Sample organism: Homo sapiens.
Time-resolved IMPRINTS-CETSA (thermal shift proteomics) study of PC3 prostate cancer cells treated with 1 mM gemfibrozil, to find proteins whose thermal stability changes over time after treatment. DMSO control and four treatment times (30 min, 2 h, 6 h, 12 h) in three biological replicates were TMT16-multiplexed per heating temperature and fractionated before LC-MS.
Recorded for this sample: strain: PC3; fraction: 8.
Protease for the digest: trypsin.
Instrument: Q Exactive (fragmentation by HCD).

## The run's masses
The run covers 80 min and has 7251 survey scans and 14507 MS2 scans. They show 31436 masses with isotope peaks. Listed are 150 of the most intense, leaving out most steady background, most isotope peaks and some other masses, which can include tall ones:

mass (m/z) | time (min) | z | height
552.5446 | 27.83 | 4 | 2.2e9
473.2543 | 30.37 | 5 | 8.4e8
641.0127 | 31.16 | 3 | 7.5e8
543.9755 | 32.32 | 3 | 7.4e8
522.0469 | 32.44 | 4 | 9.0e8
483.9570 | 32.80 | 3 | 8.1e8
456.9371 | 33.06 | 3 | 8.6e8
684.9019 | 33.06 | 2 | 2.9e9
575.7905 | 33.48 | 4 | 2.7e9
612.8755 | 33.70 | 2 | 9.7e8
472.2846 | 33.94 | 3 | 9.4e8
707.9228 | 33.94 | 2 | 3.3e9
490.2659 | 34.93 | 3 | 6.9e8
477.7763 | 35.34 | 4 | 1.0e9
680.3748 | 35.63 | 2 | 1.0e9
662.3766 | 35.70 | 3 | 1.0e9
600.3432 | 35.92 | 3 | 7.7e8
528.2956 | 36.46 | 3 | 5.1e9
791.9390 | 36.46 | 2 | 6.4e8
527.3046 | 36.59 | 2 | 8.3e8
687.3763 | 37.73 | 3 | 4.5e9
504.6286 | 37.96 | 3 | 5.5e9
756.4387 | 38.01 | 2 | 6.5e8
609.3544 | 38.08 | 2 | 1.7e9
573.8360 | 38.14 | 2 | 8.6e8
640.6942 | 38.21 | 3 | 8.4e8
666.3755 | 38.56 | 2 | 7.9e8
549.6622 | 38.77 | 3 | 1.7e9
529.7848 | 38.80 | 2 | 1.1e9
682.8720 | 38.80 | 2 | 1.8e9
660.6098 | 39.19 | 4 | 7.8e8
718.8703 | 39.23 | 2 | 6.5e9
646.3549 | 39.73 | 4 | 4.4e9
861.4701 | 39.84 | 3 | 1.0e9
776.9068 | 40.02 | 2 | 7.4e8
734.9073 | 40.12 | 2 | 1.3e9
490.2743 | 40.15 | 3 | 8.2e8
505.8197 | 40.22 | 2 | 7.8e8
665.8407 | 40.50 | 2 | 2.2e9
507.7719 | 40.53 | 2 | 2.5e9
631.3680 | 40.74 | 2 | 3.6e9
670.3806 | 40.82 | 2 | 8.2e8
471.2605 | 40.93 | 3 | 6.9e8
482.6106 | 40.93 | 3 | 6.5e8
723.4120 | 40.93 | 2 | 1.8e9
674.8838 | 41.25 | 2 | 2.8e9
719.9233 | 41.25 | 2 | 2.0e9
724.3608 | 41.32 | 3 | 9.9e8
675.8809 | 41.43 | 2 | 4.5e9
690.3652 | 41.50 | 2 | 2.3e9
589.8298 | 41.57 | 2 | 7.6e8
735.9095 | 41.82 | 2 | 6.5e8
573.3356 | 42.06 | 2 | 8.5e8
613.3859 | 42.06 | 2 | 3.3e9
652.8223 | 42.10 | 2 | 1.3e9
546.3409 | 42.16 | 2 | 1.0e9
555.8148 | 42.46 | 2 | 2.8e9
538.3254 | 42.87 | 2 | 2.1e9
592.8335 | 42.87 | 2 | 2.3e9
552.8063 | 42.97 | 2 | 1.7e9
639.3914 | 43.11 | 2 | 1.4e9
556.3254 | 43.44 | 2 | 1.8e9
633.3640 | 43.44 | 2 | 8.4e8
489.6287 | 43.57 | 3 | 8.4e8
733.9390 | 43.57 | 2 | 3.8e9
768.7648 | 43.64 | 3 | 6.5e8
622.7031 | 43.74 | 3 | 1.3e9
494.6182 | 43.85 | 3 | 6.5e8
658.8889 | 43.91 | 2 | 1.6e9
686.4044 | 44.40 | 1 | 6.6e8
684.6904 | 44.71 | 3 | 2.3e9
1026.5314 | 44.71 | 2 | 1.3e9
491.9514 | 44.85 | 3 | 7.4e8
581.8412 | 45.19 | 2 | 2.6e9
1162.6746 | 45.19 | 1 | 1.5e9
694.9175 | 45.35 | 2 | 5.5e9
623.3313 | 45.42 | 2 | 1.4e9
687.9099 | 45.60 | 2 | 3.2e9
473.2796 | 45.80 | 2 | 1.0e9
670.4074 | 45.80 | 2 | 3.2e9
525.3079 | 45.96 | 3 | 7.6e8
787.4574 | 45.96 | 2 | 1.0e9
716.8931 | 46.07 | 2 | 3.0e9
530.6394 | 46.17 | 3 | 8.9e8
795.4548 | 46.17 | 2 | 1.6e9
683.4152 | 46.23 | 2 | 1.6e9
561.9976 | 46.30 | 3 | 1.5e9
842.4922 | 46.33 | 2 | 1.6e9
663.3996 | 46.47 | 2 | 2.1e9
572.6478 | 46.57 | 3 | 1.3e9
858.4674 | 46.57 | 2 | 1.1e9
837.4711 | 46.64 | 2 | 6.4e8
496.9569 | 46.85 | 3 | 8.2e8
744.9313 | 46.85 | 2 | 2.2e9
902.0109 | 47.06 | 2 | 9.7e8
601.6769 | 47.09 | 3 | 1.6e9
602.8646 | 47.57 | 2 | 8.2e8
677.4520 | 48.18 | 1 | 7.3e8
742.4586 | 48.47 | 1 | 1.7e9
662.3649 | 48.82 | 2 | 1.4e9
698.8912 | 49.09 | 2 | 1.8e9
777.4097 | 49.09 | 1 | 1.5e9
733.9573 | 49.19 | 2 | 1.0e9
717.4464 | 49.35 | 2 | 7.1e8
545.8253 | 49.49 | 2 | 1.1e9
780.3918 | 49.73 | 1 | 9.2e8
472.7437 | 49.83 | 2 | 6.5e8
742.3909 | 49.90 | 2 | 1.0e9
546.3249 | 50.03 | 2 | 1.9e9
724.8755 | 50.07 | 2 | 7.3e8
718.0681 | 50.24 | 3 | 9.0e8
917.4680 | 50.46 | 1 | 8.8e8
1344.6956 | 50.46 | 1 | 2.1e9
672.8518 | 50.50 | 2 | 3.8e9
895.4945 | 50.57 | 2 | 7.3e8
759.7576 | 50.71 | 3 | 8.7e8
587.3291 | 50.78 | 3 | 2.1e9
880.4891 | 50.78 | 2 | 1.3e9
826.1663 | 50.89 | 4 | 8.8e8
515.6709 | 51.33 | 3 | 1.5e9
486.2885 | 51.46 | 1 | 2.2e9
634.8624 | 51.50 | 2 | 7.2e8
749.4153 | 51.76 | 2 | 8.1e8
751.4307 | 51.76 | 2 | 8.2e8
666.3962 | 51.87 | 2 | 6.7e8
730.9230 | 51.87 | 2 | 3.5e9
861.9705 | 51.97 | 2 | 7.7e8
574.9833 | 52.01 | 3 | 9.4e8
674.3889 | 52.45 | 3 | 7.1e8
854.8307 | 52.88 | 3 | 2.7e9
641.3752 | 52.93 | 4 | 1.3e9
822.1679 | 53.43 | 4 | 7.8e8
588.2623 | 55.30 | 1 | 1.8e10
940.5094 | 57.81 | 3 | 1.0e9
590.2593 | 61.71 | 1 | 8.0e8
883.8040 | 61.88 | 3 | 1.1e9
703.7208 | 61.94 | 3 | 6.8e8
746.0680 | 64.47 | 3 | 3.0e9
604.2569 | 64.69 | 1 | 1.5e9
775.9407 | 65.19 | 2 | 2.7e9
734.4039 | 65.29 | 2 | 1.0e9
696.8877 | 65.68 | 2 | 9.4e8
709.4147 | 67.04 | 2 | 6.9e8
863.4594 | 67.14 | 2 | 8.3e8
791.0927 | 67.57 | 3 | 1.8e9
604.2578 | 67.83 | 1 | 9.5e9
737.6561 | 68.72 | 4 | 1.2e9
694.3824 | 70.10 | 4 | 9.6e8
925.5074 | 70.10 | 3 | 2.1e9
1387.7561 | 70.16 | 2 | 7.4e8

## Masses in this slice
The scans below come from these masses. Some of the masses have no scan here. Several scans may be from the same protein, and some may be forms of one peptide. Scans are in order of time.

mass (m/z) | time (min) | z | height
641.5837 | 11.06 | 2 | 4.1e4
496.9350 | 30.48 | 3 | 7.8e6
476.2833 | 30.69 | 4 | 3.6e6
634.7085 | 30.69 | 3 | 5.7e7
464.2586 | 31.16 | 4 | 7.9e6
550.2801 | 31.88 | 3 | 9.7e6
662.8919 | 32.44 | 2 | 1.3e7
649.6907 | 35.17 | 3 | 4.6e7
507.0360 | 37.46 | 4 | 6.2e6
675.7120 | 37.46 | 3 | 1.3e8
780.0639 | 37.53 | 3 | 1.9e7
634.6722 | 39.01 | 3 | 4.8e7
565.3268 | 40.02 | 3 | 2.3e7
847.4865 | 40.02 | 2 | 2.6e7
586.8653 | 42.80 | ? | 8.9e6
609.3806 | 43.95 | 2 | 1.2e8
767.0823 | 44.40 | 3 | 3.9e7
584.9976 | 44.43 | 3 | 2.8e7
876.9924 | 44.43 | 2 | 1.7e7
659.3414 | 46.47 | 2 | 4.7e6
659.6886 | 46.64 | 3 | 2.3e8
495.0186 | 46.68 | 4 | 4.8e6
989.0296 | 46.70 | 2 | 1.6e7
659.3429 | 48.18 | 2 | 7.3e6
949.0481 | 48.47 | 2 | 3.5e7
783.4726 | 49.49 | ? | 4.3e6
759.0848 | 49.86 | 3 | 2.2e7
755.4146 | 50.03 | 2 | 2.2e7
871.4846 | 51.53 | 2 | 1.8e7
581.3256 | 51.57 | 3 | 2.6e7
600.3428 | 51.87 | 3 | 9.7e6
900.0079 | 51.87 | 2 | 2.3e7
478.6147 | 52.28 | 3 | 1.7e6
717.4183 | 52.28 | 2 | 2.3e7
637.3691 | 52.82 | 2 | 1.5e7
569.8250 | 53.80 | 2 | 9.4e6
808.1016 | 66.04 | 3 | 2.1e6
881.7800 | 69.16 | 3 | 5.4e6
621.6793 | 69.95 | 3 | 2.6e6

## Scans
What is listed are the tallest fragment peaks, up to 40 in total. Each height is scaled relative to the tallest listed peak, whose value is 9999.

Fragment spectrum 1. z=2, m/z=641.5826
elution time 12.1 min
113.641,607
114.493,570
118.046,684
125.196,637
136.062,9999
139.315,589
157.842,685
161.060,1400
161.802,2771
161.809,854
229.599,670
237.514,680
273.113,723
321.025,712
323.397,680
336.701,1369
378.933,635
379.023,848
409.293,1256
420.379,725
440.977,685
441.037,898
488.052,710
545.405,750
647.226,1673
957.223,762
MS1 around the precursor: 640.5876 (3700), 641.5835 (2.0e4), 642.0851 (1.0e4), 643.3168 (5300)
Putative peptide: no reliable match

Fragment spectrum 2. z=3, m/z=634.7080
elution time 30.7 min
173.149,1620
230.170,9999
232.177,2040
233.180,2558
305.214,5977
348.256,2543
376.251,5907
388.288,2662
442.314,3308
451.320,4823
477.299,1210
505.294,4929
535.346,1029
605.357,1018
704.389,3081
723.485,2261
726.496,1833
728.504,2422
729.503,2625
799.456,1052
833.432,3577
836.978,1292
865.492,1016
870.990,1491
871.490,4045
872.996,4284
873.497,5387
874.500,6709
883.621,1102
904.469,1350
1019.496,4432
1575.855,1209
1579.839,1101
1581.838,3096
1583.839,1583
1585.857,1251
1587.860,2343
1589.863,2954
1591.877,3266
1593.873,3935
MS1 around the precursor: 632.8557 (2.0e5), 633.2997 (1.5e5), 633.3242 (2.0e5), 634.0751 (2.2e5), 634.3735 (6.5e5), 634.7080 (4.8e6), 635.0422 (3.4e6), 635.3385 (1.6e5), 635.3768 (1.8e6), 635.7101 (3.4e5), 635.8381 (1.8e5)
Putative peptide: [+304.2071]-AEQAEADK[+304.2071]K[+304.2071] - 0.99
From: Isoform 2 of Tropomyosin alpha-4 chain (TPM4, P67936-2) (or a close relative)
Peak labels: cleaved tag (305.214), a1 (348.256), b1 (376.251), y2(2+) (442.314), y1 (451.320), a2 (477.299), b2 (505.294), y4(2+) (535.346), a3 (605.357), b4 (704.389), b5 (833.432), y2 (883.621), b6 (904.469), b7 (1019.496)

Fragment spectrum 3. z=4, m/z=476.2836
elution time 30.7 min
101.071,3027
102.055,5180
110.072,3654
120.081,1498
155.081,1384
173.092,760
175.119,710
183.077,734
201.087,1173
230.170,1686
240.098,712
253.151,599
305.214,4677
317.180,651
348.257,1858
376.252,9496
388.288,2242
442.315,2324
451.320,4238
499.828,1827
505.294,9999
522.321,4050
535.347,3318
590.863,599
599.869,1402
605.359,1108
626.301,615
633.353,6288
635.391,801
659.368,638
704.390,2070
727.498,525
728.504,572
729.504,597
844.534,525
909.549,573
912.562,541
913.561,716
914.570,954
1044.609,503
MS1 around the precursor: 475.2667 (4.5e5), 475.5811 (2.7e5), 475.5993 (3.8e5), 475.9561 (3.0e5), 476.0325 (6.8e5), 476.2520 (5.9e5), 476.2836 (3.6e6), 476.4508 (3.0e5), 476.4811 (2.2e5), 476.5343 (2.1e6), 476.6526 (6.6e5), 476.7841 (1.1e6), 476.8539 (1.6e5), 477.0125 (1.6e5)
Same neutral mass as scan 2, at another charge and at about the same time. Recurring here: that scan's b1, b2, b4, y1, y2(2+) and y4(2+).
Putative peptide: [+304.2071]-AEQAEADK[+304.2071]K[+304.2071] - 0.99
From: Isoform 2 of Tropomyosin alpha-4 chain (TPM4, P67936-2) (or a close relative)
Peak labels: imm(Q) (101.071), imm(E) (102.055), int(AE-CO) (173.092), int(AE-H2O) (183.077), int(AE) (201.087), cleaved tag (305.214), a1 (348.257), b1 (376.252), y2(2+) (442.315), y1 (451.320), y3(2+) (499.828), b2 (505.294), y4(2+) (535.347), y5-H2O(2+) (590.863), y5(2+) (599.869), a3 (605.359), b3 (633.353), y6(2+) (635.391), b4 (704.390)

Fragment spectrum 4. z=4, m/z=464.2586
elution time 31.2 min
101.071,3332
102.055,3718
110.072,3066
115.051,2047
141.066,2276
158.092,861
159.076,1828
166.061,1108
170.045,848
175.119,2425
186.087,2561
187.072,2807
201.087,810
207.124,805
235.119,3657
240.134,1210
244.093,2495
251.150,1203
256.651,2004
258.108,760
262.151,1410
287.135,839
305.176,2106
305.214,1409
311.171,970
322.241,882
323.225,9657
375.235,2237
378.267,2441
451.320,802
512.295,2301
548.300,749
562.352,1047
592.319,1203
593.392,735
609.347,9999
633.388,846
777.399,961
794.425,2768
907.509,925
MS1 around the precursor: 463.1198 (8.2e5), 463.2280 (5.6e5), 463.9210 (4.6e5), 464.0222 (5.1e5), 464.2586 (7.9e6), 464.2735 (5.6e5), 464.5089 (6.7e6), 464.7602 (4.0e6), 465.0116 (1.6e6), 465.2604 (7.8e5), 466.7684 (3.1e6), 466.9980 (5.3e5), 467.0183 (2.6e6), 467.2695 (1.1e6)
Putative peptide: [+304.2071]-AGGEAGVTLGQPHLSR - 0.90
From: Eukaryotic translation initiation factor 2 subunit 3B (EIF2S3B, Q2VIR3) (or a close relative)
Peak labels: imm(Q) (101.071), imm(E) (102.055), imm(H) (110.072), y1-NH3 (158.092), y1 (175.119), int(GGE) (244.093), y4(2+) (256.651), int(GEA) (258.108), y2 (262.151), y5(2+) (305.176), cleaved tag (305.214), y3 (375.235), y4 (512.295), y5-NH3 (592.319), y5 (609.347), y7-NH3 (777.399), y7 (794.425), y8 (907.509)

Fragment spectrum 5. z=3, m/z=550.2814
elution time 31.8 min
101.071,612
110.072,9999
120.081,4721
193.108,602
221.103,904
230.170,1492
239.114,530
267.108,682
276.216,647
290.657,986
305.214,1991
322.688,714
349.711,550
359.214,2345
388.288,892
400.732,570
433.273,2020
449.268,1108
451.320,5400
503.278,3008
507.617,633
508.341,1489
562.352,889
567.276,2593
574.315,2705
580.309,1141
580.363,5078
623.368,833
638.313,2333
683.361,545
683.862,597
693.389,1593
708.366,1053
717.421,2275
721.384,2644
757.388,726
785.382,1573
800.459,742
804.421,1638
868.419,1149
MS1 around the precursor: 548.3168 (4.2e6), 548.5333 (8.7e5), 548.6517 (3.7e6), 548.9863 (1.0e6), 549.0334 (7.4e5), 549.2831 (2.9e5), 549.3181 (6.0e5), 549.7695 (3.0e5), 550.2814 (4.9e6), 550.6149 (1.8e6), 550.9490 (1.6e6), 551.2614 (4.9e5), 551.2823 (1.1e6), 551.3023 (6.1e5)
Putative peptide: [+304.2071]-M[+15.9949]DAFM[+15.9949]HEK[+304.2071] - 0.99
From: Deoxyhypusine synthase (DHPS, P49366)
Peak labels: imm(H) (110.072), imm(F) (120.081), int(HE-CO) (239.114), int(HE) (267.108), cleaved tag (305.214), y3(2+) (359.214), y1 (451.320), b2-CH4SO (503.278), y2-H2O (562.352), b2 (567.276), b3-CH4SO (574.315), y2 (580.363), b3 (638.313), y3 (717.421), b4-CH4SO (721.384), a4 (757.388), b4 (785.382), y4-CH4SO (800.459), b5-CH4SO (868.419)

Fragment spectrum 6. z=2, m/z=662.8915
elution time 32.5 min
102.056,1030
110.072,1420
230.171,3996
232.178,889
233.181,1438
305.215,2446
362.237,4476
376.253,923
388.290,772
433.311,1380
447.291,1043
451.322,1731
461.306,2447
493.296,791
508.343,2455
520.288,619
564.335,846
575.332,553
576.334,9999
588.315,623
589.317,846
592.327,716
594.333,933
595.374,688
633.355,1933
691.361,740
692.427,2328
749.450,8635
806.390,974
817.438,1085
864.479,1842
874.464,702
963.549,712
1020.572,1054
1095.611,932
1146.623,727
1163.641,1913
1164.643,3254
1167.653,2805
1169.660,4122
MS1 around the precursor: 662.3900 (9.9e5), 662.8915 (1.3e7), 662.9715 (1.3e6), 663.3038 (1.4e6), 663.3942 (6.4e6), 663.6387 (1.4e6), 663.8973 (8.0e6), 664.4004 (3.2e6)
Putative peptide: [+304.2071]-AAQ[+0.9840]PGSGK[+304.2071] - 0.98
From: Lupus La protein (SSB, P05455)
Peak labels: cleaved tag (305.215), b1 (376.253), y1-H2O (433.311), b2 (447.291), y1 (451.322), y2 (508.343), b3 (576.334), y3 (595.374), y5 (749.450), b6 (817.438), b7 (874.464)

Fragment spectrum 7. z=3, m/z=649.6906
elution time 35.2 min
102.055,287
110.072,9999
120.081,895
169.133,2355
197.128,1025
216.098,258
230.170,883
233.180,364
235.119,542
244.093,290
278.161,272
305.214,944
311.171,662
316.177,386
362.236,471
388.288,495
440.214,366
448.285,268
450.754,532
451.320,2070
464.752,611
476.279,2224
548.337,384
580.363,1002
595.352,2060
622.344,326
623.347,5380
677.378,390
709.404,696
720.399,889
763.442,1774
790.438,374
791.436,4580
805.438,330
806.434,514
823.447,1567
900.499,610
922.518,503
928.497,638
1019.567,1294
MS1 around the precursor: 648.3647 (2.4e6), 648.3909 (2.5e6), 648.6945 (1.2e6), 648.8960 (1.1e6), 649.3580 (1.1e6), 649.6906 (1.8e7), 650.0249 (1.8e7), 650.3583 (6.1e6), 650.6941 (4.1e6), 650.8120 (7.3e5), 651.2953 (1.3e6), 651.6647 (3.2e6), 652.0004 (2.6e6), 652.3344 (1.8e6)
Putative peptide: [+304.2071]-GNFPAHPVNEEK[+304.2071] - 0.99
From: Isoform 4 of Microtubule-associated protein 4 (MAP4, P27816-4)
Peak labels: imm(E) (102.055), imm(H) (110.072), imm(F) (120.081), int(PV-CO) (169.133), int(PV) (197.128), int(NE-CO) (216.098), int(HP) (235.119), int(NE) (244.093), cleaved tag (305.214), int(PVN) (311.171), b1 (362.236), int(PVNE) (440.214), a2 (448.285), y1 (451.320), b6(2+) (464.752), b2 (476.279), y2 (580.363), a3 (595.352), b3 (623.347), y3 (709.404), b4 (720.399), a5 (763.442), b5 (791.436), y4-H2O (805.438), y4 (823.447), a6 (900.499), y5 (922.518), b6 (928.497), y6 (1019.567)

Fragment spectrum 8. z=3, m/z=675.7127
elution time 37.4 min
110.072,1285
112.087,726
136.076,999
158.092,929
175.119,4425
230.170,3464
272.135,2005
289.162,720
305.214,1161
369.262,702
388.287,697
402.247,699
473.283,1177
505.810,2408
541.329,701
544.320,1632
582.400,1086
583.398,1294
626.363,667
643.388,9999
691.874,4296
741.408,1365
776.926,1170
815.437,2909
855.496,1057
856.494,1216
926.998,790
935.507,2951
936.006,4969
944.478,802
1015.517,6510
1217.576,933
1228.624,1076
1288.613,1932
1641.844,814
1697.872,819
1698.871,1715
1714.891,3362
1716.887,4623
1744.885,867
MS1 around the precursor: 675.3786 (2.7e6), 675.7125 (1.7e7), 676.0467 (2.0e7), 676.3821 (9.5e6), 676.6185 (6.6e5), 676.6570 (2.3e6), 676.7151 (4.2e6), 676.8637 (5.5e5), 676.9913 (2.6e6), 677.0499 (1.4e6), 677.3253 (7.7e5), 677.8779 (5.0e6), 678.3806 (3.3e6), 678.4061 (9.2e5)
Putative peptide: [+304.2071]-K[+304.2071]ASDAEGDVAALNR - 0.99
From: Isoform 2 of Tropomyosin alpha-4 chain (TPM4, P67936-2)
Peak labels: imm(R-NH3) (112.087), y1-NH3 (158.092), y1 (175.119), y2-NH3 (272.135), y2 (289.162), cleaved tag (305.214), b1(2+) (369.262), y3 (402.247), y4 (473.283), b4(2+) (505.810), b5(2+) (541.329), y5 (544.320), y6-NH3 (626.363), y6 (643.388), b8(2+) (691.874), b9(2+) (741.408), b10(2+) (776.926), y8 (815.437), y9 (944.478), y10 (1015.517), y12 (1217.576), y13 (1288.613)

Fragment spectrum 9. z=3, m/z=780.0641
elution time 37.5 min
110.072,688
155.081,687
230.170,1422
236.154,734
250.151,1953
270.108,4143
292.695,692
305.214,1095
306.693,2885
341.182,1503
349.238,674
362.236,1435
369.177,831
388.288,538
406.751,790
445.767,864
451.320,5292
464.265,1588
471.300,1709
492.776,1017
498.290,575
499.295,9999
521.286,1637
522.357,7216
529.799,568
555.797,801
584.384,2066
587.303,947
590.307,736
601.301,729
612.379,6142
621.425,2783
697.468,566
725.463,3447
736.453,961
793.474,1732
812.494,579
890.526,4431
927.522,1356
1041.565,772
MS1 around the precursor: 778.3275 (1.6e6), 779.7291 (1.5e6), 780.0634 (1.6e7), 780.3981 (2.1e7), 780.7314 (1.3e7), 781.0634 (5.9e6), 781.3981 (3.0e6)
Putative peptide: [+304.2071]-GHIISDGGC[+57.0215]SC[+57.0215]PGDVAK[+304.2071] - 0.99
From: GMP reductase 2 (GMPR2, Q9P2T1)
Peak labels: imm(H) (110.072), int(PG) (155.081), b2(2+) (250.151), int(PGD) (270.108), cleaved tag (305.214), b3(2+) (306.693), b1 (362.236), int(PGDV) (369.177), b5(2+) (406.751), y6(2+) (445.767), y1 (451.320), b6(2+) (464.265), a2 (471.300), b7(2+) (492.776), b2 (499.295), b8(2+) (521.286), y2 (522.357), a3 (584.384), b9(2+) (601.301), b3 (612.379), y3 (621.425), a4 (697.468), b4 (725.463), y4 (736.453), y5 (793.474), b5 (812.494), y6 (890.526), b6 (927.522), b8 (1041.565)

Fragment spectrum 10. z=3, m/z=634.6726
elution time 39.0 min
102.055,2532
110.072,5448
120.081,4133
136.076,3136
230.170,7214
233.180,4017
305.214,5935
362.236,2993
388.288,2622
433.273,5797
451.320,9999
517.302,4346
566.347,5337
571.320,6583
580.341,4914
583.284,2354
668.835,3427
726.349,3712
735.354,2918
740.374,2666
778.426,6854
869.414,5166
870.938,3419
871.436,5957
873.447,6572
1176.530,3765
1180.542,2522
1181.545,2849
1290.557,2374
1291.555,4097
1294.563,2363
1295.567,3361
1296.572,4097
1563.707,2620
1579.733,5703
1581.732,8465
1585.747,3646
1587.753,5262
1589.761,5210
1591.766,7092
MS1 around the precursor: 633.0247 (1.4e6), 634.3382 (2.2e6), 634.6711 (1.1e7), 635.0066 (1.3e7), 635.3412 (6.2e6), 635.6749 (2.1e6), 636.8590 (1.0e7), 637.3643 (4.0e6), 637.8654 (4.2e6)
Putative peptide: [+304.2071]-GAFC[+57.0215]EVRPDDK[+304.2071] - 0.99
From: Protein O-GlcNAcase (OGA, O60502)
Peak labels: imm(E) (102.055), imm(F) (120.081), cleaved tag (305.214), b1 (362.236), b2 (433.273), y1 (451.320), y6(2+) (517.302), y2 (566.347), b3 (580.341), b9(2+) (668.835), b10(2+) (726.349), b4 (740.374), y4 (778.426), b5 (869.414)

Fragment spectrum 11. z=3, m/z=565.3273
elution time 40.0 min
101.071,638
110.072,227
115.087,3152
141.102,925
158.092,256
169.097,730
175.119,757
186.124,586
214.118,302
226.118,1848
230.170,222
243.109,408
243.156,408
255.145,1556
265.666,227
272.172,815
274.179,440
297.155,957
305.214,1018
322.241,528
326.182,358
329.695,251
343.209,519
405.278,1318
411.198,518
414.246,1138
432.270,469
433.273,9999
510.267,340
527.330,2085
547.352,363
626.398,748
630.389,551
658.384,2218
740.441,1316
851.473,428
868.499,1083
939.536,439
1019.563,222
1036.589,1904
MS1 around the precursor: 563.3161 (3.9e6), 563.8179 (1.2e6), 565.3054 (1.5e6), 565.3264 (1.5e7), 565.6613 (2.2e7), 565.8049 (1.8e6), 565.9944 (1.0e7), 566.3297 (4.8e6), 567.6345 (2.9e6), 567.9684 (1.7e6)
Putative peptide: [+304.2071]-QPQPAQNVLAAPR - 0.99
From: DNA-directed RNA polymerase II subunit GRINL1A, isoforms 4/5 (POLR2M, Q6EEV4)
Peak labels: imm(Q) (101.071), int(PA-CO) (141.102), y1-NH3 (158.092), int(PA) (169.097), y1 (175.119), int(NV-CO) (186.124), int(NV) (214.118), int(PQ) (226.118), int(QN) (243.109), y2-NH3 (255.145), y2 (272.172), int(QPA) (297.155), cleaved tag (305.214), y3-NH3 (326.182), y3 (343.209), a1 (405.278), int(PAQN) (411.198), y4 (414.246), b1 (433.273), int(PAQNV) (510.267), y5 (527.330), y6 (626.398), a3 (630.389), b3 (658.384), y7 (740.441), y8-NH3 (851.473), y8 (868.499), y9 (939.536), y10-NH3 (1019.563), y10 (1036.589)

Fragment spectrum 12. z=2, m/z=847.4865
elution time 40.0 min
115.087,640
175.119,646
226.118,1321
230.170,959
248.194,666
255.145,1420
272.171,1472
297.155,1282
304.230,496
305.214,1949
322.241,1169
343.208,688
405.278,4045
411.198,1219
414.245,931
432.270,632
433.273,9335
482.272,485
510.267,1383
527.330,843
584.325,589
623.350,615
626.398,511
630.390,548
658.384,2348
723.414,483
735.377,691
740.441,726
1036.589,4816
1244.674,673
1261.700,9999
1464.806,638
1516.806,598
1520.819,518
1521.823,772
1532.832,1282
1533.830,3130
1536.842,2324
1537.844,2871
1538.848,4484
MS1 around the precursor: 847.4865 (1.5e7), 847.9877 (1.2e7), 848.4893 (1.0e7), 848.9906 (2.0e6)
Same neutral mass as scan 11, in a different charge state and at about the same time. The peaks in common include scan 11's y1, y2, y3, y4, y5, y6, y7 and y10.
Putative peptide: [+304.2071]-QPQPAQNVLAAPR - 0.99
From: DNA-directed RNA polymerase II subunit GRINL1A, isoforms 4/5 (POLR2M, Q6EEV4)
Peak labels: y1 (175.119), int(PQ) (226.118), y2-NH3 (255.145), y2 (272.171), int(QPA) (297.155), cleaved tag (305.214), y3 (343.208), a1 (405.278), int(PAQN) (411.198), y4 (414.245), b1 (433.273), int(PAQNV) (510.267), y5 (527.330), int(PAQNVL) (623.350), y6 (626.398), a3 (630.390), b3 (658.384), y7-NH3 (723.414), y7 (740.441), y10 (1036.589), y12-NH3 (1244.674), y12 (1261.700)

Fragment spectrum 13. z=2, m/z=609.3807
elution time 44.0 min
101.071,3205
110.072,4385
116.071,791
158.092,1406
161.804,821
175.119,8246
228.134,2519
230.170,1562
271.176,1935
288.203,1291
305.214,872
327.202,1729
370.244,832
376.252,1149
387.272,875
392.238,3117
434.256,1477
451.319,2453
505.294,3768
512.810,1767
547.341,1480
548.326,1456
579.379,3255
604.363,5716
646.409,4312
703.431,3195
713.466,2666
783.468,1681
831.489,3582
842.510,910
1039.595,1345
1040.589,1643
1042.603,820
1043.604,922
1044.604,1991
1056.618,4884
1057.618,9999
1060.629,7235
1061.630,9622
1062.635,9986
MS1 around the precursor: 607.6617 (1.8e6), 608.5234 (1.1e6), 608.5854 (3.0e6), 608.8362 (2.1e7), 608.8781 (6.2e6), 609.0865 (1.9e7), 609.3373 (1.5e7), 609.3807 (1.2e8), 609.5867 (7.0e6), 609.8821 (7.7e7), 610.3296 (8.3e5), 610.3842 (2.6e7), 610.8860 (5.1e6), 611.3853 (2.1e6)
Putative peptide: [+304.2071]-AEVVQVIR - 0.99
From: Coiled-coil domain-containing protein 86 (CCDC86, Q9H6F5)
Peak labels: imm(Q) (101.071), y1-NH3 (158.092), y1 (175.119), y2-NH3 (271.176), y2 (288.203), cleaved tag (305.214), int(VVQ) (327.202), y3-NH3 (370.244), b1 (376.252), y3 (387.272), b2 (505.294), b3 (604.363), b4 (703.431), y6 (713.466), b5 (831.489), y7 (842.510)

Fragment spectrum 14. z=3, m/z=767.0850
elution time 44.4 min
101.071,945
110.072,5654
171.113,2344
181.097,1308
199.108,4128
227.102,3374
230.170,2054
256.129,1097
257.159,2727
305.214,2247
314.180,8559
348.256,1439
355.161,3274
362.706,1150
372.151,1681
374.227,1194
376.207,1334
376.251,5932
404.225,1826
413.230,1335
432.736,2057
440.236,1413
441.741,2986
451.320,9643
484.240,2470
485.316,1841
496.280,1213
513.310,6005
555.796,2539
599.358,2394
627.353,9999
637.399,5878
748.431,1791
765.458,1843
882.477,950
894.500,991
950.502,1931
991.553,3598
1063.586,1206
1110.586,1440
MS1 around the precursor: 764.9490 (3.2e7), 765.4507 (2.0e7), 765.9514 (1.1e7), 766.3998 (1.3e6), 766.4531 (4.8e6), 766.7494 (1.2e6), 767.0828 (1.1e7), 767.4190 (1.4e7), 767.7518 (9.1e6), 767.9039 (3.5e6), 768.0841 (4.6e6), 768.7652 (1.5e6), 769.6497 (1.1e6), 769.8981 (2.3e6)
Putative peptide: [+304.2071]-AHNPTGIDPTPEQWK[+304.2071] - 0.99
From: Aspartate aminotransferase, cytoplasmic (GOT1, P17174)
Peak labels: imm(Q) (101.071), imm(H) (110.072), int(GI) (171.113), int(PT-H2O) (181.097), int(PT) (199.108), int(PE) (227.102), int(PTG) (256.129), b2(2+) (257.159), cleaved tag (305.214), b3(2+) (314.180), a1 (348.256), int(PEQ) (355.161), b4(2+) (362.706), b1 (376.251), b5-H2O(2+) (404.225), b5(2+) (413.230), b6-H2O(2+) (432.736), b6(2+) (441.741), y1 (451.320), int(PTGID) (484.240), a2 (485.316), y5(2+) (496.280), b2 (513.310), b8(2+) (555.796), a3 (599.358), b3 (627.353), y2 (637.399), y3-NH3 (748.431), y3 (765.458), b6 (882.477), y4 (894.500), y5 (991.553), b8 (1110.586)

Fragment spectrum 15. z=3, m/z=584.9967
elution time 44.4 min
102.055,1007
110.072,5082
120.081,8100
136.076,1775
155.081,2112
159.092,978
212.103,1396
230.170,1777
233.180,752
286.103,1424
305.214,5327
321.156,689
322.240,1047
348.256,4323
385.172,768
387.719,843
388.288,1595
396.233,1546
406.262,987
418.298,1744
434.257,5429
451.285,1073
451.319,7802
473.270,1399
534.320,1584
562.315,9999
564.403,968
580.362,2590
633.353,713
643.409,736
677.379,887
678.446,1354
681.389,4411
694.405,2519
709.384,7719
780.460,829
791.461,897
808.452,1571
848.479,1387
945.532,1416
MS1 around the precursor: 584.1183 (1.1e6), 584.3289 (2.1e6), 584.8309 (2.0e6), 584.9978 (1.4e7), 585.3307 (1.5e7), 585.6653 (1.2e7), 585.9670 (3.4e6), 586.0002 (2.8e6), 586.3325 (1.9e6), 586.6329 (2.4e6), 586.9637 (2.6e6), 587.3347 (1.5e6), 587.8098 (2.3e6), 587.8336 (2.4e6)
Putative peptide: [+304.2071]-EQFVPGPNEK[+304.2071] - 0.99
From: Protein O-GlcNAcase (OGA, O60502)
Peak labels: imm(E) (102.055), imm(F) (120.081), int(PG) (155.081), int(PN) (212.103), cleaved tag (305.214), y4-NH3(2+) (387.719), y4(2+) (396.233), a1 (406.262), b1 (434.257), y1 (451.319), y6(2+) (473.270), a2 (534.320), b2 (562.315), y2 (580.362), y3-NH3 (677.379), a3 (681.389), y3 (694.405), b3 (709.384), a4 (780.460), y4 (791.461), b4 (808.452), y5 (848.479), y6 (945.532)

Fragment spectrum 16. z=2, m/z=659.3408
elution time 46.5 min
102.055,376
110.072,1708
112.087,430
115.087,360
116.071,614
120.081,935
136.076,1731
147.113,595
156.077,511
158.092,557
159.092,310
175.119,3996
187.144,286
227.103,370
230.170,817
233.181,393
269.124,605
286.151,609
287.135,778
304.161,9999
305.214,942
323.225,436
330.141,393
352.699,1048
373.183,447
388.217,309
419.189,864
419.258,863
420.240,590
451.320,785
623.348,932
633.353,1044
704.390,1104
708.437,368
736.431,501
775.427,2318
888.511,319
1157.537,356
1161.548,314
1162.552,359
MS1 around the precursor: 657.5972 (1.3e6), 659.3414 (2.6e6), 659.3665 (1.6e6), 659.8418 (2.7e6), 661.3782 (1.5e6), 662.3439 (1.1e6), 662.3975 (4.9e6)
Putative peptide: [+304.2071]-NFGLYN[+0.9840]ER - 0.99
From: Aspartate aminotransferase, cytoplasmic (GOT1, P17174)
Peak labels: imm(E) (102.055), imm(R-NH3) (112.087), imm(F) (120.081), imm(Y) (136.076), y1-NH3 (158.092), y1 (175.119), y2-H2O (286.151), y2-NH3 (287.135), y2 (304.161), cleaved tag (305.214), y3 (419.189), b1 (419.258), b3 (623.348), a4 (708.437), b4 (736.431)

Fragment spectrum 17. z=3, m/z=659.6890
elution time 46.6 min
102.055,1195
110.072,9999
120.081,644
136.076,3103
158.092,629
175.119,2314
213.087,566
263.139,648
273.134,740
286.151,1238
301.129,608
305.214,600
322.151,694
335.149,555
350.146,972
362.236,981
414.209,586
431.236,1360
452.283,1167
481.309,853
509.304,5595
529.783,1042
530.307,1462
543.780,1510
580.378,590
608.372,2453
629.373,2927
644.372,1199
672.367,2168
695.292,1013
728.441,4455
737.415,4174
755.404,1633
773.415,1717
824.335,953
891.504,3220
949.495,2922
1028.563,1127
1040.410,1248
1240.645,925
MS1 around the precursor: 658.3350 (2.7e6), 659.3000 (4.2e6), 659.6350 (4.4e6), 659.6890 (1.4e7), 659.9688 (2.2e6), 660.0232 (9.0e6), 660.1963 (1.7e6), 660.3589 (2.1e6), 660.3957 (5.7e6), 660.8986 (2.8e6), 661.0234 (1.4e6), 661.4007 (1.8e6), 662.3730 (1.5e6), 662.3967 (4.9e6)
Putative peptide: [+304.2071]-GFVEPDHYVVVGAQR - 0.99
From: Transferrin receptor protein 1 (TFRC, P02786)
Peak labels: imm(E) (102.055), imm(H) (110.072), imm(F) (120.081), imm(Y) (136.076), y1-NH3 (158.092), y1 (175.119), int(PD) (213.087), int(YV) (263.139), int(HY-CO) (273.134), y2-NH3 (286.151), int(HY) (301.129), cleaved tag (305.214), int(PDH) (350.146), b1 (362.236), y4-NH3 (414.209), y4 (431.236), a2 (481.309), b2 (509.304), y5 (530.307), b7(2+) (543.780), a3 (580.378), b3 (608.372), y6 (629.373), y7 (728.441), b4 (737.415), y8 (891.504), b6 (949.495), y9 (1028.563), y11 (1240.645)

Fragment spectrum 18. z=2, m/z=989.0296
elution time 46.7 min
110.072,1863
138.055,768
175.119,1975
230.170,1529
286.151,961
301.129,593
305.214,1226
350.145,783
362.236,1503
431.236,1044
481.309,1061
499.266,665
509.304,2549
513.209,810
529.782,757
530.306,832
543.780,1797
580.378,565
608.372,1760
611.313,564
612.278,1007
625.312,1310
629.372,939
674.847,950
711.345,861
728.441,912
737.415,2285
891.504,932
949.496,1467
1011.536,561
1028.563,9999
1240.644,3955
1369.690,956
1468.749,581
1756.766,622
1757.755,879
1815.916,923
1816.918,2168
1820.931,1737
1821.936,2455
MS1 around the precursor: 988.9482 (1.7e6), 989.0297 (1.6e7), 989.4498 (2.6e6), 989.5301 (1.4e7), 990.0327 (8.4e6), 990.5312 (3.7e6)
The same neutral mass as scan 17, at another charge and at about the same time. The peaks in common include that scan's y1, y4, y5, y6, y7, y8, y9 and y11.
Putative peptide: [+304.2071]-GFVEPDHYVVVGAQR - 0.99
From: Transferrin receptor protein 1 (TFRC, P02786)
Peak labels: imm(H) (110.072), y1 (175.119), y2-NH3 (286.151), int(HY) (301.129), cleaved tag (305.214), int(PDH) (350.145), b1 (362.236), y4 (431.236), a2 (481.309), int(HYVV) (499.266), b2 (509.304), int(PDHY) (513.209), y5 (530.306), b7(2+) (543.780), a3 (580.378), b3 (608.372), int(PDHYV) (612.278), b8(2+) (625.312), y6 (629.372), b9(2+) (674.847), int(PDHYVV) (711.345), y7 (728.441), b4 (737.415), y8 (891.504), b6 (949.496), y9-NH3 (1011.536), y9 (1028.563), y11 (1240.644), y12 (1369.690), y13 (1468.749)

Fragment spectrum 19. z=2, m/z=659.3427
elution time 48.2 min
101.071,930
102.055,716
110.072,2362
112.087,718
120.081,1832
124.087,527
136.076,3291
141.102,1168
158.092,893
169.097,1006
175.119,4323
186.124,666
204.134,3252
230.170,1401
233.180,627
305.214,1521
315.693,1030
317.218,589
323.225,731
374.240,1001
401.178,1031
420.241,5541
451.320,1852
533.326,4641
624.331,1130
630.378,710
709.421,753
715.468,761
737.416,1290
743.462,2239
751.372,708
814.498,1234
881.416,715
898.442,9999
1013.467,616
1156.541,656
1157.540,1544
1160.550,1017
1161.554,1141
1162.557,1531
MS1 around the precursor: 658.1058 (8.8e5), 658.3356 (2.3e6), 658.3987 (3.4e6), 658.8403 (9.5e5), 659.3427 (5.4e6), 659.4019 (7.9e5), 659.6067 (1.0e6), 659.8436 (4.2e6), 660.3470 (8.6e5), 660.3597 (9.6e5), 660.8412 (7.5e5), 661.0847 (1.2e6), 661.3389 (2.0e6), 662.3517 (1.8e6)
Putative peptide: [+304.2071]-N[+0.9840]FGLYNER - 0.99
From: Aspartate aminotransferase, cytoplasmic (GOT1, P17174)
Peak labels: imm(E) (102.055), imm(R-NH3) (112.087), imm(F) (120.081), imm(Y) (136.076), y1-NH3 (158.092), y1 (175.119), cleaved tag (305.214), y3-NH3 (401.178), b1 (420.241), b3 (624.331), a4 (709.421), b4 (737.416), y6 (751.372), y7-NH3 (881.416), y7 (898.442)

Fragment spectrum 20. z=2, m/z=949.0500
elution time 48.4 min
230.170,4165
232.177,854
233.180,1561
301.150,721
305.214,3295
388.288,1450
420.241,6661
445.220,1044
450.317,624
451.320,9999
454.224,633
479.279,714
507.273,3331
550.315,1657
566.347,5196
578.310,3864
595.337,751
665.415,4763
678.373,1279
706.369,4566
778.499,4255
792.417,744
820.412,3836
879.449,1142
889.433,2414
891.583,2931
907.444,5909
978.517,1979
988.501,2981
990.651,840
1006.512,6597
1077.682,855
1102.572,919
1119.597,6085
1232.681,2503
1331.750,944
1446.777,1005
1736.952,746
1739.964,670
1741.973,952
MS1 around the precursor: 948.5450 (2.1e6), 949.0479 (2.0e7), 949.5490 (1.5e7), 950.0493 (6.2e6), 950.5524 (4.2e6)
Putative peptide: [+304.2071]-DSAQNSVIIVDK[+304.2071] - 0.99
From: Transferrin receptor protein 1 (TFRC, P02786)
Peak labels: int(NSV) (301.150), cleaved tag (305.214), b1 (420.241), y1 (451.320), a2 (479.279), b2 (507.273), a3 (550.315), y2 (566.347), b3 (578.310), y3 (665.415), a4 (678.373), b4 (706.369), y4 (778.499), a5 (792.417), b5 (820.412), a6 (879.449), b6-H2O (889.433), y5 (891.583), b6 (907.444), a7 (978.517), b7-H2O (988.501), y6 (990.651), b7 (1006.512), y7 (1077.682), b8-NH3 (1102.572), b8 (1119.597), b9 (1232.681), b10 (1331.750), b11 (1446.777)

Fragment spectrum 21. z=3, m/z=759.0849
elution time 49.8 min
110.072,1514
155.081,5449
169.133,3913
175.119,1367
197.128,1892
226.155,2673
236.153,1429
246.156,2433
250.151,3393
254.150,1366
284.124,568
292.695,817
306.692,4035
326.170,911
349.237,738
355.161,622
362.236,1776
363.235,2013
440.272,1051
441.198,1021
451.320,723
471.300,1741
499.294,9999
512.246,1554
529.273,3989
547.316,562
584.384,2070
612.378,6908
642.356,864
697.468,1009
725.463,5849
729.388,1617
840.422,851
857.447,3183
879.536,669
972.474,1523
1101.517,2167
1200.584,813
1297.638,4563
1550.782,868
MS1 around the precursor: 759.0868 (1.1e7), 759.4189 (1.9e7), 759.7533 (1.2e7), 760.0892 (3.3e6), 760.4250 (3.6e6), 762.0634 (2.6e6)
Putative peptide: [+304.2071]-GHLLPGVPVEDQSLPGEAR - 0.99
From: Isoform 4 of Microtubule-associated protein 4 (MAP4, P27816-4)
Peak labels: imm(H) (110.072), int(PG) (155.081), int(VP-CO) (169.133), y1 (175.119), int(VP) (197.128), y2 (246.156), b2(2+) (250.151), int(PGV) (254.150), int(PGE) (284.124), b3(2+) (306.692), int(PVE) (326.170), int(PGEA) (355.161), b1 (362.236), b4(2+) (363.235), b6(2+) (440.272), int(PVED) (441.198), a2 (471.300), b2 (499.294), y5-NH3 (512.246), y5 (529.273), a3 (584.384), b3 (612.378), y6 (642.356), a4 (697.468), b4 (725.463), y7 (729.388), y8-NH3 (840.422), y8 (857.447), b6 (879.536), y9 (972.474), y10 (1101.517), y11 (1200.584), y12 (1297.638), y15 (1550.782)

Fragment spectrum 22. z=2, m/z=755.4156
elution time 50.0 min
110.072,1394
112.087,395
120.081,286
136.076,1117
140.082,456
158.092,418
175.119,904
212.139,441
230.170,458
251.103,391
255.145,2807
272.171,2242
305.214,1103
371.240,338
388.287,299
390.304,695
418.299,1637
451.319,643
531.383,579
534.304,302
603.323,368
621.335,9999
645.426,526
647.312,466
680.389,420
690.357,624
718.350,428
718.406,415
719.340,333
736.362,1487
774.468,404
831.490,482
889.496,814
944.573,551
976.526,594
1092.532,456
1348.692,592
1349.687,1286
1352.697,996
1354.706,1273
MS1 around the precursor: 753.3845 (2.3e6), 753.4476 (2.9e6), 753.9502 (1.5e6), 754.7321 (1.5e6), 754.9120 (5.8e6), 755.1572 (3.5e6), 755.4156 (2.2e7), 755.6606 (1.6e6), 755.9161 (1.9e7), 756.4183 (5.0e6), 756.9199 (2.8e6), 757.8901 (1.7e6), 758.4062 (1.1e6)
Putative peptide: [+304.2071]-LLNEN[+0.9840]SYVPR - 0.99
From: Transferrin receptor protein 1 (TFRC, P02786)
Peak labels: imm(R-NH3) (112.087), imm(Y) (136.076), y1-NH3 (158.092), y1 (175.119), int(SY) (251.103), y2-NH3 (255.145), y2 (272.171), cleaved tag (305.214), y3 (371.240), a1 (390.304), b1 (418.299), b2 (531.383), y4 (534.304), y5-H2O (603.323), y5 (621.335), b3 (645.426), y6-H2O (718.350), y6-NH3 (719.340), y6 (736.362), b4 (774.468), b5 (889.496), b6 (976.526), y9 (1092.532)

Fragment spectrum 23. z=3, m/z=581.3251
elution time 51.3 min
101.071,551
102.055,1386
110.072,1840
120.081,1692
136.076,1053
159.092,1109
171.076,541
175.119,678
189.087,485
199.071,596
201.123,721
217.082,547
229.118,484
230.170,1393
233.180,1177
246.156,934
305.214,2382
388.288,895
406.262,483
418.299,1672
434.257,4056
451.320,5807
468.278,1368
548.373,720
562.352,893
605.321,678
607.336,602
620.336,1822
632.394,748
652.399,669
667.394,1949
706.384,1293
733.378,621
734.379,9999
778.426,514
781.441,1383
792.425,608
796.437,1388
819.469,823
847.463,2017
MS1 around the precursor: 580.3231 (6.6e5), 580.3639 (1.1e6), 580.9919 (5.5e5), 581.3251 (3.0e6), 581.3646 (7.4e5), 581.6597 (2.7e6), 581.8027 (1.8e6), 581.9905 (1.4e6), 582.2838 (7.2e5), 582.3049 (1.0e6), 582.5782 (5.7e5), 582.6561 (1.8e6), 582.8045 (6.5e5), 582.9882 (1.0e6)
Putative peptide: [+304.2071]-EWNIVESEK[+304.2071] - 0.99
From: RNA polymerase-associated protein RTF1 homolog (RTF1, Q92541)
Peak labels: imm(E) (102.055), imm(W) (159.092), int(ES-CO) (189.087), int(ES-H2O) (199.071), int(VE-CO) (201.123), int(ES) (217.082), int(VE) (229.118), cleaved tag (305.214), a1 (406.262), b1 (434.257), y1 (451.320), y2-H2O (562.352), b2 (620.336), y3 (667.394), a3 (706.384), b3 (734.379), y4-H2O (778.426), y4 (796.437), a4 (819.469), b4 (847.463)

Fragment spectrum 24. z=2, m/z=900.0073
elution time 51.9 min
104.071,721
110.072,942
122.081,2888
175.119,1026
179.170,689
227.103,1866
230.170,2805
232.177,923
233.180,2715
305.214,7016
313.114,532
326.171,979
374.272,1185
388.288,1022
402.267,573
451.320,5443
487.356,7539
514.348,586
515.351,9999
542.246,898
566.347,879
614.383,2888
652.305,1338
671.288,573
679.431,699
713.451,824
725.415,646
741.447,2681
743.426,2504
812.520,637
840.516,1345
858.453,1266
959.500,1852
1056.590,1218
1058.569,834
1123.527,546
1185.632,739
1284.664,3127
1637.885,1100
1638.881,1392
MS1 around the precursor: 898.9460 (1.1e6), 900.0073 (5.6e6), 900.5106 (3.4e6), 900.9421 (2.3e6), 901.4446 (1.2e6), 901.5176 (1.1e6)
Putative peptide: [+304.2071]-PLPEVTDEYK[+304.2071] - 0.99
From: Lupus La protein (SSB, P05455)
Peak labels: int(PE) (227.103), cleaved tag (305.214), int(PEV) (326.171), a1 (374.272), b1 (402.267), y1 (451.320), a2 (487.356), b2 (515.351), int(PEVTD) (542.246), y2 (614.383), int(PEVTDE) (671.288), a4 (713.451), y3-H2O (725.415), b4 (741.447), y3 (743.426), a5 (812.520), b5 (840.516), y4 (858.453), y5 (959.500), b7 (1056.590), y6 (1058.569), b8 (1185.632), y8 (1284.664)

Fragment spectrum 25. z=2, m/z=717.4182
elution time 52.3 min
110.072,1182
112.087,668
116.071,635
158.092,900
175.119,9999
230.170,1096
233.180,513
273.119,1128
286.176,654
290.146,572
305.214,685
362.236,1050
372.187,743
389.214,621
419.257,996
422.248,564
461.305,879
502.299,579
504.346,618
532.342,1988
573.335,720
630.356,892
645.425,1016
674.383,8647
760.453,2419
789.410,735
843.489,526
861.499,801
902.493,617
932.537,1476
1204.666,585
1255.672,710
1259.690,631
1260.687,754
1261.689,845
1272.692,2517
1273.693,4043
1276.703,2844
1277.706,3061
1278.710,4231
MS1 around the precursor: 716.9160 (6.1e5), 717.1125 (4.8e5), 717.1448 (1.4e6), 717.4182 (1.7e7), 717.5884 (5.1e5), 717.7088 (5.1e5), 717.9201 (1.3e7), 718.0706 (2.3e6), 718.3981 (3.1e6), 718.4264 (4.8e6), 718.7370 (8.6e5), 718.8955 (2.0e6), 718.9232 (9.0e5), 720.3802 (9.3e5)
Putative peptide: [+304.2071]-GGILDTAIVDR - 0.99
From: Proteasomal ATPase-associated factor 1 (PAAF1, Q9BRP4)
Peak labels: imm(R-NH3) (112.087), y1-NH3 (158.092), y1 (175.119), y2-NH3 (273.119), int(TAI) (286.176), y2 (290.146), cleaved tag (305.214), b1 (362.236), y3-NH3 (372.187), y3 (389.214), b2 (419.257), y4 (502.299), a3 (504.346), b3 (532.342), y5 (573.335), b4 (645.425), y6 (674.383), b5 (760.453), y7 (789.410), b6-H2O (843.489), b6 (861.499), y8 (902.493), b7 (932.537)

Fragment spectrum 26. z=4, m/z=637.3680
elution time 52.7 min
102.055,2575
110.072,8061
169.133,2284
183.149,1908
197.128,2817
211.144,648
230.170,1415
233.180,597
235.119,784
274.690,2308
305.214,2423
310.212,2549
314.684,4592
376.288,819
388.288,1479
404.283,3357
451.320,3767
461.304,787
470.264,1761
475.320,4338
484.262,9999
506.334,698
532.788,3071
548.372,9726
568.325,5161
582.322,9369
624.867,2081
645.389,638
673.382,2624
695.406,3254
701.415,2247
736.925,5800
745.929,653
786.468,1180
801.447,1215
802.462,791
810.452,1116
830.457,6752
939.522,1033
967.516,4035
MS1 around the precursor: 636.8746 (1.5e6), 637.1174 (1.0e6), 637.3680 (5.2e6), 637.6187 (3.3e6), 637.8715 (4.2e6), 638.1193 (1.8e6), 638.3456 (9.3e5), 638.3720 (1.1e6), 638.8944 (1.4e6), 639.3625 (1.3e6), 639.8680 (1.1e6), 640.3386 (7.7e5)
Putative peptide: no reliable match

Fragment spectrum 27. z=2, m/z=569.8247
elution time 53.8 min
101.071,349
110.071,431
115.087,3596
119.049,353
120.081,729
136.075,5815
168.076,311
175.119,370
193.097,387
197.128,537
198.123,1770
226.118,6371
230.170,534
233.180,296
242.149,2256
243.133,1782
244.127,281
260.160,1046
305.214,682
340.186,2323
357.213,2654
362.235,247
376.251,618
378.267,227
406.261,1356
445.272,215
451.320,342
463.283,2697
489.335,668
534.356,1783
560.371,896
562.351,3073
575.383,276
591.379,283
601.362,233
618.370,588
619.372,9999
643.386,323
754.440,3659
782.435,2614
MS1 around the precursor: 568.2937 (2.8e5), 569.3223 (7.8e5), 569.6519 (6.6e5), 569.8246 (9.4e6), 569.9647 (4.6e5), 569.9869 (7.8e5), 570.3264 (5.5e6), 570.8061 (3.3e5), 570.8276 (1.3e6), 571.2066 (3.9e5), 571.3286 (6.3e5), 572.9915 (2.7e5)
Putative peptide: [+304.2071]-TGVGYPQL - 0.99
From: GMP reductase 2 (GMPR2, Q9P2T1) (or a close relative)
Peak labels: imm(Q) (101.071), imm(Y) (136.075), int(PQ-CO) (198.123), int(PQ) (226.118), y2-H2O (242.149), y2-NH3 (243.133), y2 (260.160), cleaved tag (305.214), y3-NH3 (340.186), y3 (357.213), a1 (378.267), b1 (406.261), b2-H2O (445.272), b2 (463.283), a3 (534.356), b3 (562.351), a4 (591.379), b4-H2O (601.362), b4 (619.372), a5 (754.440), b5 (782.435)

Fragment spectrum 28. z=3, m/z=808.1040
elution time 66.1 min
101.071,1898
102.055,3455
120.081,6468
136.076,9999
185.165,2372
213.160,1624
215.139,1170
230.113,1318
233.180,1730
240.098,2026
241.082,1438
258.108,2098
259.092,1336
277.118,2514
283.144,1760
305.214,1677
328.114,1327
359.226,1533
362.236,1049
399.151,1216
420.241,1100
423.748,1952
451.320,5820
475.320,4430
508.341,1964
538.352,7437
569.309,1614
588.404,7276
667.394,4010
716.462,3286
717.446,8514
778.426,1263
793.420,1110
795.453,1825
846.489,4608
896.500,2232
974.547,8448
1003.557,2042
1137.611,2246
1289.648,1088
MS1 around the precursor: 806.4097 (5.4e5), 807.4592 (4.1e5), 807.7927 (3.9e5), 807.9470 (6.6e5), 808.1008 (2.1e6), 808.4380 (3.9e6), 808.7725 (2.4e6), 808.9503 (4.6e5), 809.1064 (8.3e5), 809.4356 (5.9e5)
Putative peptide: [+304.2071]-GLLEEQYFELTQESK[+304.2071] - 0.99
From: Rho-associated protein kinase 1 (ROCK1, Q13464)
Peak labels: imm(Q) (101.071), imm(E) (102.055), imm(F) (120.081), imm(Y) (136.076), int(LT) (215.139), int(TQ) (230.113), int(EQ-H2O) (240.098), int(EE-H2O) (241.082), int(EQ) (258.108), int(EE) (259.092), int(FE) (277.118), cleaved tag (305.214), b1 (362.236), y1 (451.320), b2 (475.320), y2 (538.352), b3 (588.404), y3 (667.394), b4 (717.446), y4-NH3 (778.426), y4 (795.453), b5 (846.489), y5 (896.500), b6 (974.547), b7 (1137.611)

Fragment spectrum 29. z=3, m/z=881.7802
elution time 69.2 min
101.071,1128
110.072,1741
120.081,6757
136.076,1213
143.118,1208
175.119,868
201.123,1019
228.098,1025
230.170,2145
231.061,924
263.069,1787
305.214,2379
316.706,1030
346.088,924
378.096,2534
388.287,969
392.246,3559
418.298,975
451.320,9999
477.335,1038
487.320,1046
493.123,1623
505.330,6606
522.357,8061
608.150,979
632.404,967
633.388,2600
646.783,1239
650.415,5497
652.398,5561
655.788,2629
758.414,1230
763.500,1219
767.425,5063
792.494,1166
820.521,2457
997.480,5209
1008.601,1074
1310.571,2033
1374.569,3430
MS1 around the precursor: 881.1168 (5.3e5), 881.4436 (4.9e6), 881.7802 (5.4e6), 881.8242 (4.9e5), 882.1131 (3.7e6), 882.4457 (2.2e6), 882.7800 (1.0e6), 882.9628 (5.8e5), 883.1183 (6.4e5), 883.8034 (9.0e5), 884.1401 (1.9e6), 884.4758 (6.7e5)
Putative peptide: [+304.2071]-SIFDDDM[+15.9949]DDIFSTGIQAK[+304.2071] isolated at M+1 - 0.99
From: WASH complex subunit 2C (WASHC2C, Q9Y4E1)
Peak labels: imm(Q) (101.071), imm(F) (120.081), int(DD) (231.061), int(DM[+15.9949]) (263.069), cleaved tag (305.214), int(DDD) (346.088), int(DDM[+15.9949]) (378.096), b1 (392.246), y1 (451.320), a2 (477.335), b2-H2O (487.320), int(DDDM[+15.9949]) (493.123), b2 (505.330), y2 (522.357), y3-H2O (632.404), y3-NH3 (633.388), y3 (650.415), b3 (652.398), y4 (763.500), b4 (767.425), y5 (820.521), b6 (997.480), y7 (1008.601), b9-CH4SO (1310.571), b9 (1374.569)

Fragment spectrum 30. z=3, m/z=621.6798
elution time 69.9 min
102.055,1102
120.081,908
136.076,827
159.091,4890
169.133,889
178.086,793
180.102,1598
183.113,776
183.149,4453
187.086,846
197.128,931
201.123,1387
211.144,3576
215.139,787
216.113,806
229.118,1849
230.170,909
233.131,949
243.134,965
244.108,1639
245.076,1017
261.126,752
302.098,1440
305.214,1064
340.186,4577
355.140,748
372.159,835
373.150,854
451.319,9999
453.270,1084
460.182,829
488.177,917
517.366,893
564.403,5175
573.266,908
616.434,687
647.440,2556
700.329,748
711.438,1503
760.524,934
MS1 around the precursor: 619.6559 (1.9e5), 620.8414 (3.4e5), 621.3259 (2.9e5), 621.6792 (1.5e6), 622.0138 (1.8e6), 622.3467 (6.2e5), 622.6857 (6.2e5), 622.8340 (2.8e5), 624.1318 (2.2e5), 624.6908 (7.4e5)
Putative peptide: LDEGWVPLEIM[+15.9949]IK[+304.2071] - 0.80
From: Lupus La protein (SSB, P05455), if the peptide is right
Peak labels: imm(E) (102.055), imm(W) (159.091), a2 (201.123), b2 (229.118), int(DEG) (302.098), cleaved tag (305.214), int(PLE) (340.186), int(EGW-H2O) (355.140), int(EGW) (373.150), y1 (451.319), int(PLEI) (453.270), int(DEGW) (488.177), y2 (564.403), y3-CH4SO (647.440), b6 (700.329), y3 (711.438), y4-CH4SO (760.524)

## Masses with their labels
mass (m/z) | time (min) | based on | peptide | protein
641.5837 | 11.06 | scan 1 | not assigned | -
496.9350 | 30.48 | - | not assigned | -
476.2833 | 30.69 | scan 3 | [+304.2071]-AEQAEADK[+304.2071]K[+304.2071] | TPM4 (or a close relative)
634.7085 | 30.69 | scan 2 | [+304.2071]-AEQAEADK[+304.2071]K[+304.2071] | TPM4 (or a close relative)
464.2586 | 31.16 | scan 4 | [+304.2071]-AGGEAGVTLGQPHLSR | EIF2S3B (or a close relative)
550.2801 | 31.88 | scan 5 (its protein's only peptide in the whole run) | [+304.2071]-M[+15.9949]DAFM[+15.9949]HEK[+304.2071] | DHPS (rests on one peptide)
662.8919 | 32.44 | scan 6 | [+304.2071]-AAQ[+0.9840]PGSGK[+304.2071] | SSB
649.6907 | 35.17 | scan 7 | [+304.2071]-GNFPAHPVNEEK[+304.2071] | MAP4
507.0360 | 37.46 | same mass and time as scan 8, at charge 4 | [+304.2071]-K[+304.2071]ASDAEGDVAALNR | TPM4
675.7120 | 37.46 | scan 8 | [+304.2071]-K[+304.2071]ASDAEGDVAALNR | TPM4
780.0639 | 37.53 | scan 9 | [+304.2071]-GHIISDGGC[+57.0215]SC[+57.0215]PGDVAK[+304.2071] | GMPR2
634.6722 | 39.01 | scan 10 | [+304.2071]-GAFC[+57.0215]EVRPDDK[+304.2071] | OGA
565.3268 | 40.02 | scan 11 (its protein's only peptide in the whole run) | [+304.2071]-QPQPAQNVLAAPR | POLR2M (rests on one peptide)
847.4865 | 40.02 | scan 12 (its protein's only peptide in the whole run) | [+304.2071]-QPQPAQNVLAAPR | POLR2M (rests on one peptide)
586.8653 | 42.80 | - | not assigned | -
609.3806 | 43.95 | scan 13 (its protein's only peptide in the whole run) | [+304.2071]-AEVVQVIR | CCDC86 (rests on one peptide)
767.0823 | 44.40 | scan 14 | [+304.2071]-AHNPTGIDPTPEQWK[+304.2071] | GOT1
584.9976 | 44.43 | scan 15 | [+304.2071]-EQFVPGPNEK[+304.2071] | OGA
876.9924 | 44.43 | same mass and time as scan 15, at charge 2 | [+304.2071]-EQFVPGPNEK[+304.2071] | OGA
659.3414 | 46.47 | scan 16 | [+304.2071]-NFGLYN[+0.9840]ER | GOT1
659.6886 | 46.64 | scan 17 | [+304.2071]-GFVEPDHYVVVGAQR | TFRC
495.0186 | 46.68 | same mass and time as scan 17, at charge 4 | [+304.2071]-GFVEPDHYVVVGAQR | TFRC
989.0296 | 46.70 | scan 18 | [+304.2071]-GFVEPDHYVVVGAQR | TFRC
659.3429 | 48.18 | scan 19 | [+304.2071]-N[+0.9840]FGLYNER | GOT1
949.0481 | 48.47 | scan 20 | [+304.2071]-DSAQNSVIIVDK[+304.2071] | TFRC
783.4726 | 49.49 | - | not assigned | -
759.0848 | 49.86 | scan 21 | [+304.2071]-GHLLPGVPVEDQSLPGEAR | MAP4
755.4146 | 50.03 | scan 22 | [+304.2071]-LLNEN[+0.9840]SYVPR | TFRC
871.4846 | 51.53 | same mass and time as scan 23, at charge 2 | [+304.2071]-EWNIVESEK[+304.2071] | RTF1
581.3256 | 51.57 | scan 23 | [+304.2071]-EWNIVESEK[+304.2071] | RTF1
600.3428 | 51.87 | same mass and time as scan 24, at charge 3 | [+304.2071]-PLPEVTDEYK[+304.2071] | SSB
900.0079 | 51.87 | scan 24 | [+304.2071]-PLPEVTDEYK[+304.2071] | SSB
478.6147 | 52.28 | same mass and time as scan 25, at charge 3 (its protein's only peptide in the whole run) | [+304.2071]-GGILDTAIVDR | PAAF1 (rests on one peptide)
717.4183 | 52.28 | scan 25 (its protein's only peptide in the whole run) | [+304.2071]-GGILDTAIVDR | PAAF1 (rests on one peptide)
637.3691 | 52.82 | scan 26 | not assigned | -
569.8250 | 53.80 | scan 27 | [+304.2071]-TGVGYPQL | GMPR2 (or a close relative)
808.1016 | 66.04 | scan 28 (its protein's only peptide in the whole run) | [+304.2071]-GLLEEQYFELTQESK[+304.2071] | ROCK1 (rests on one peptide)
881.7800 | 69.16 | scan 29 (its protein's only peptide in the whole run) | [+304.2071]-SIFDDDM[+15.9949]DDIFSTGIQAK[+304.2071] isolated at M+1 | WASHC2C (rests on one peptide)
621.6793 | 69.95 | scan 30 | LDEGWVPLEIM[+15.9949]IK[+304.2071] (uncertain) | SSB, if the peptide is right

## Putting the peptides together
- Scans 2, 3 and 8: 2 peptides of Isoform 2 of Tropomyosin alpha-4 chain (TPM4, P67936-2). These scans cover residues 22-30 and 77-90 of its 284 residues. 1 of the peptides could also come from a close relative.
- Scans 6 and 24: 2 peptides of Lupus La protein (SSB, P05455). These scans cover residues 96-105 and 345-352 of its 408 residues. Scan 30 may belong here too.
- Scans 7 and 21: 2 peptides of Isoform 4 of Microtubule-associated protein 4 (MAP4, P27816-4). These scans cover residues 180-198 and 207-218 of its 872 residues.
- Scans 9 and 27: 2 peptides of GMP reductase 2 (GMPR2, Q9P2T1). These scans cover residues 192-199 and 214-230 of its 348 residues. 1 of the peptides could also come from a close relative.
- Scans 10 and 15: 2 peptides of Protein O-GlcNAcase (OGA, O60502). These scans cover residues 536-545 and 875-885 of its 916 residues.
- Scans 14, 16 and 19: 2 peptides of Aspartate aminotransferase, cytoplasmic (GOT1, P17174). These scans cover residues 193-207 and 260-267 of its 413 residues.
- Scans 17, 18, 20 and 22: 3 peptides of Transferrin receptor protein 1 (TFRC, P02786). These scans cover residues 146-155, 194-205 and 395-409 of its 760 residues.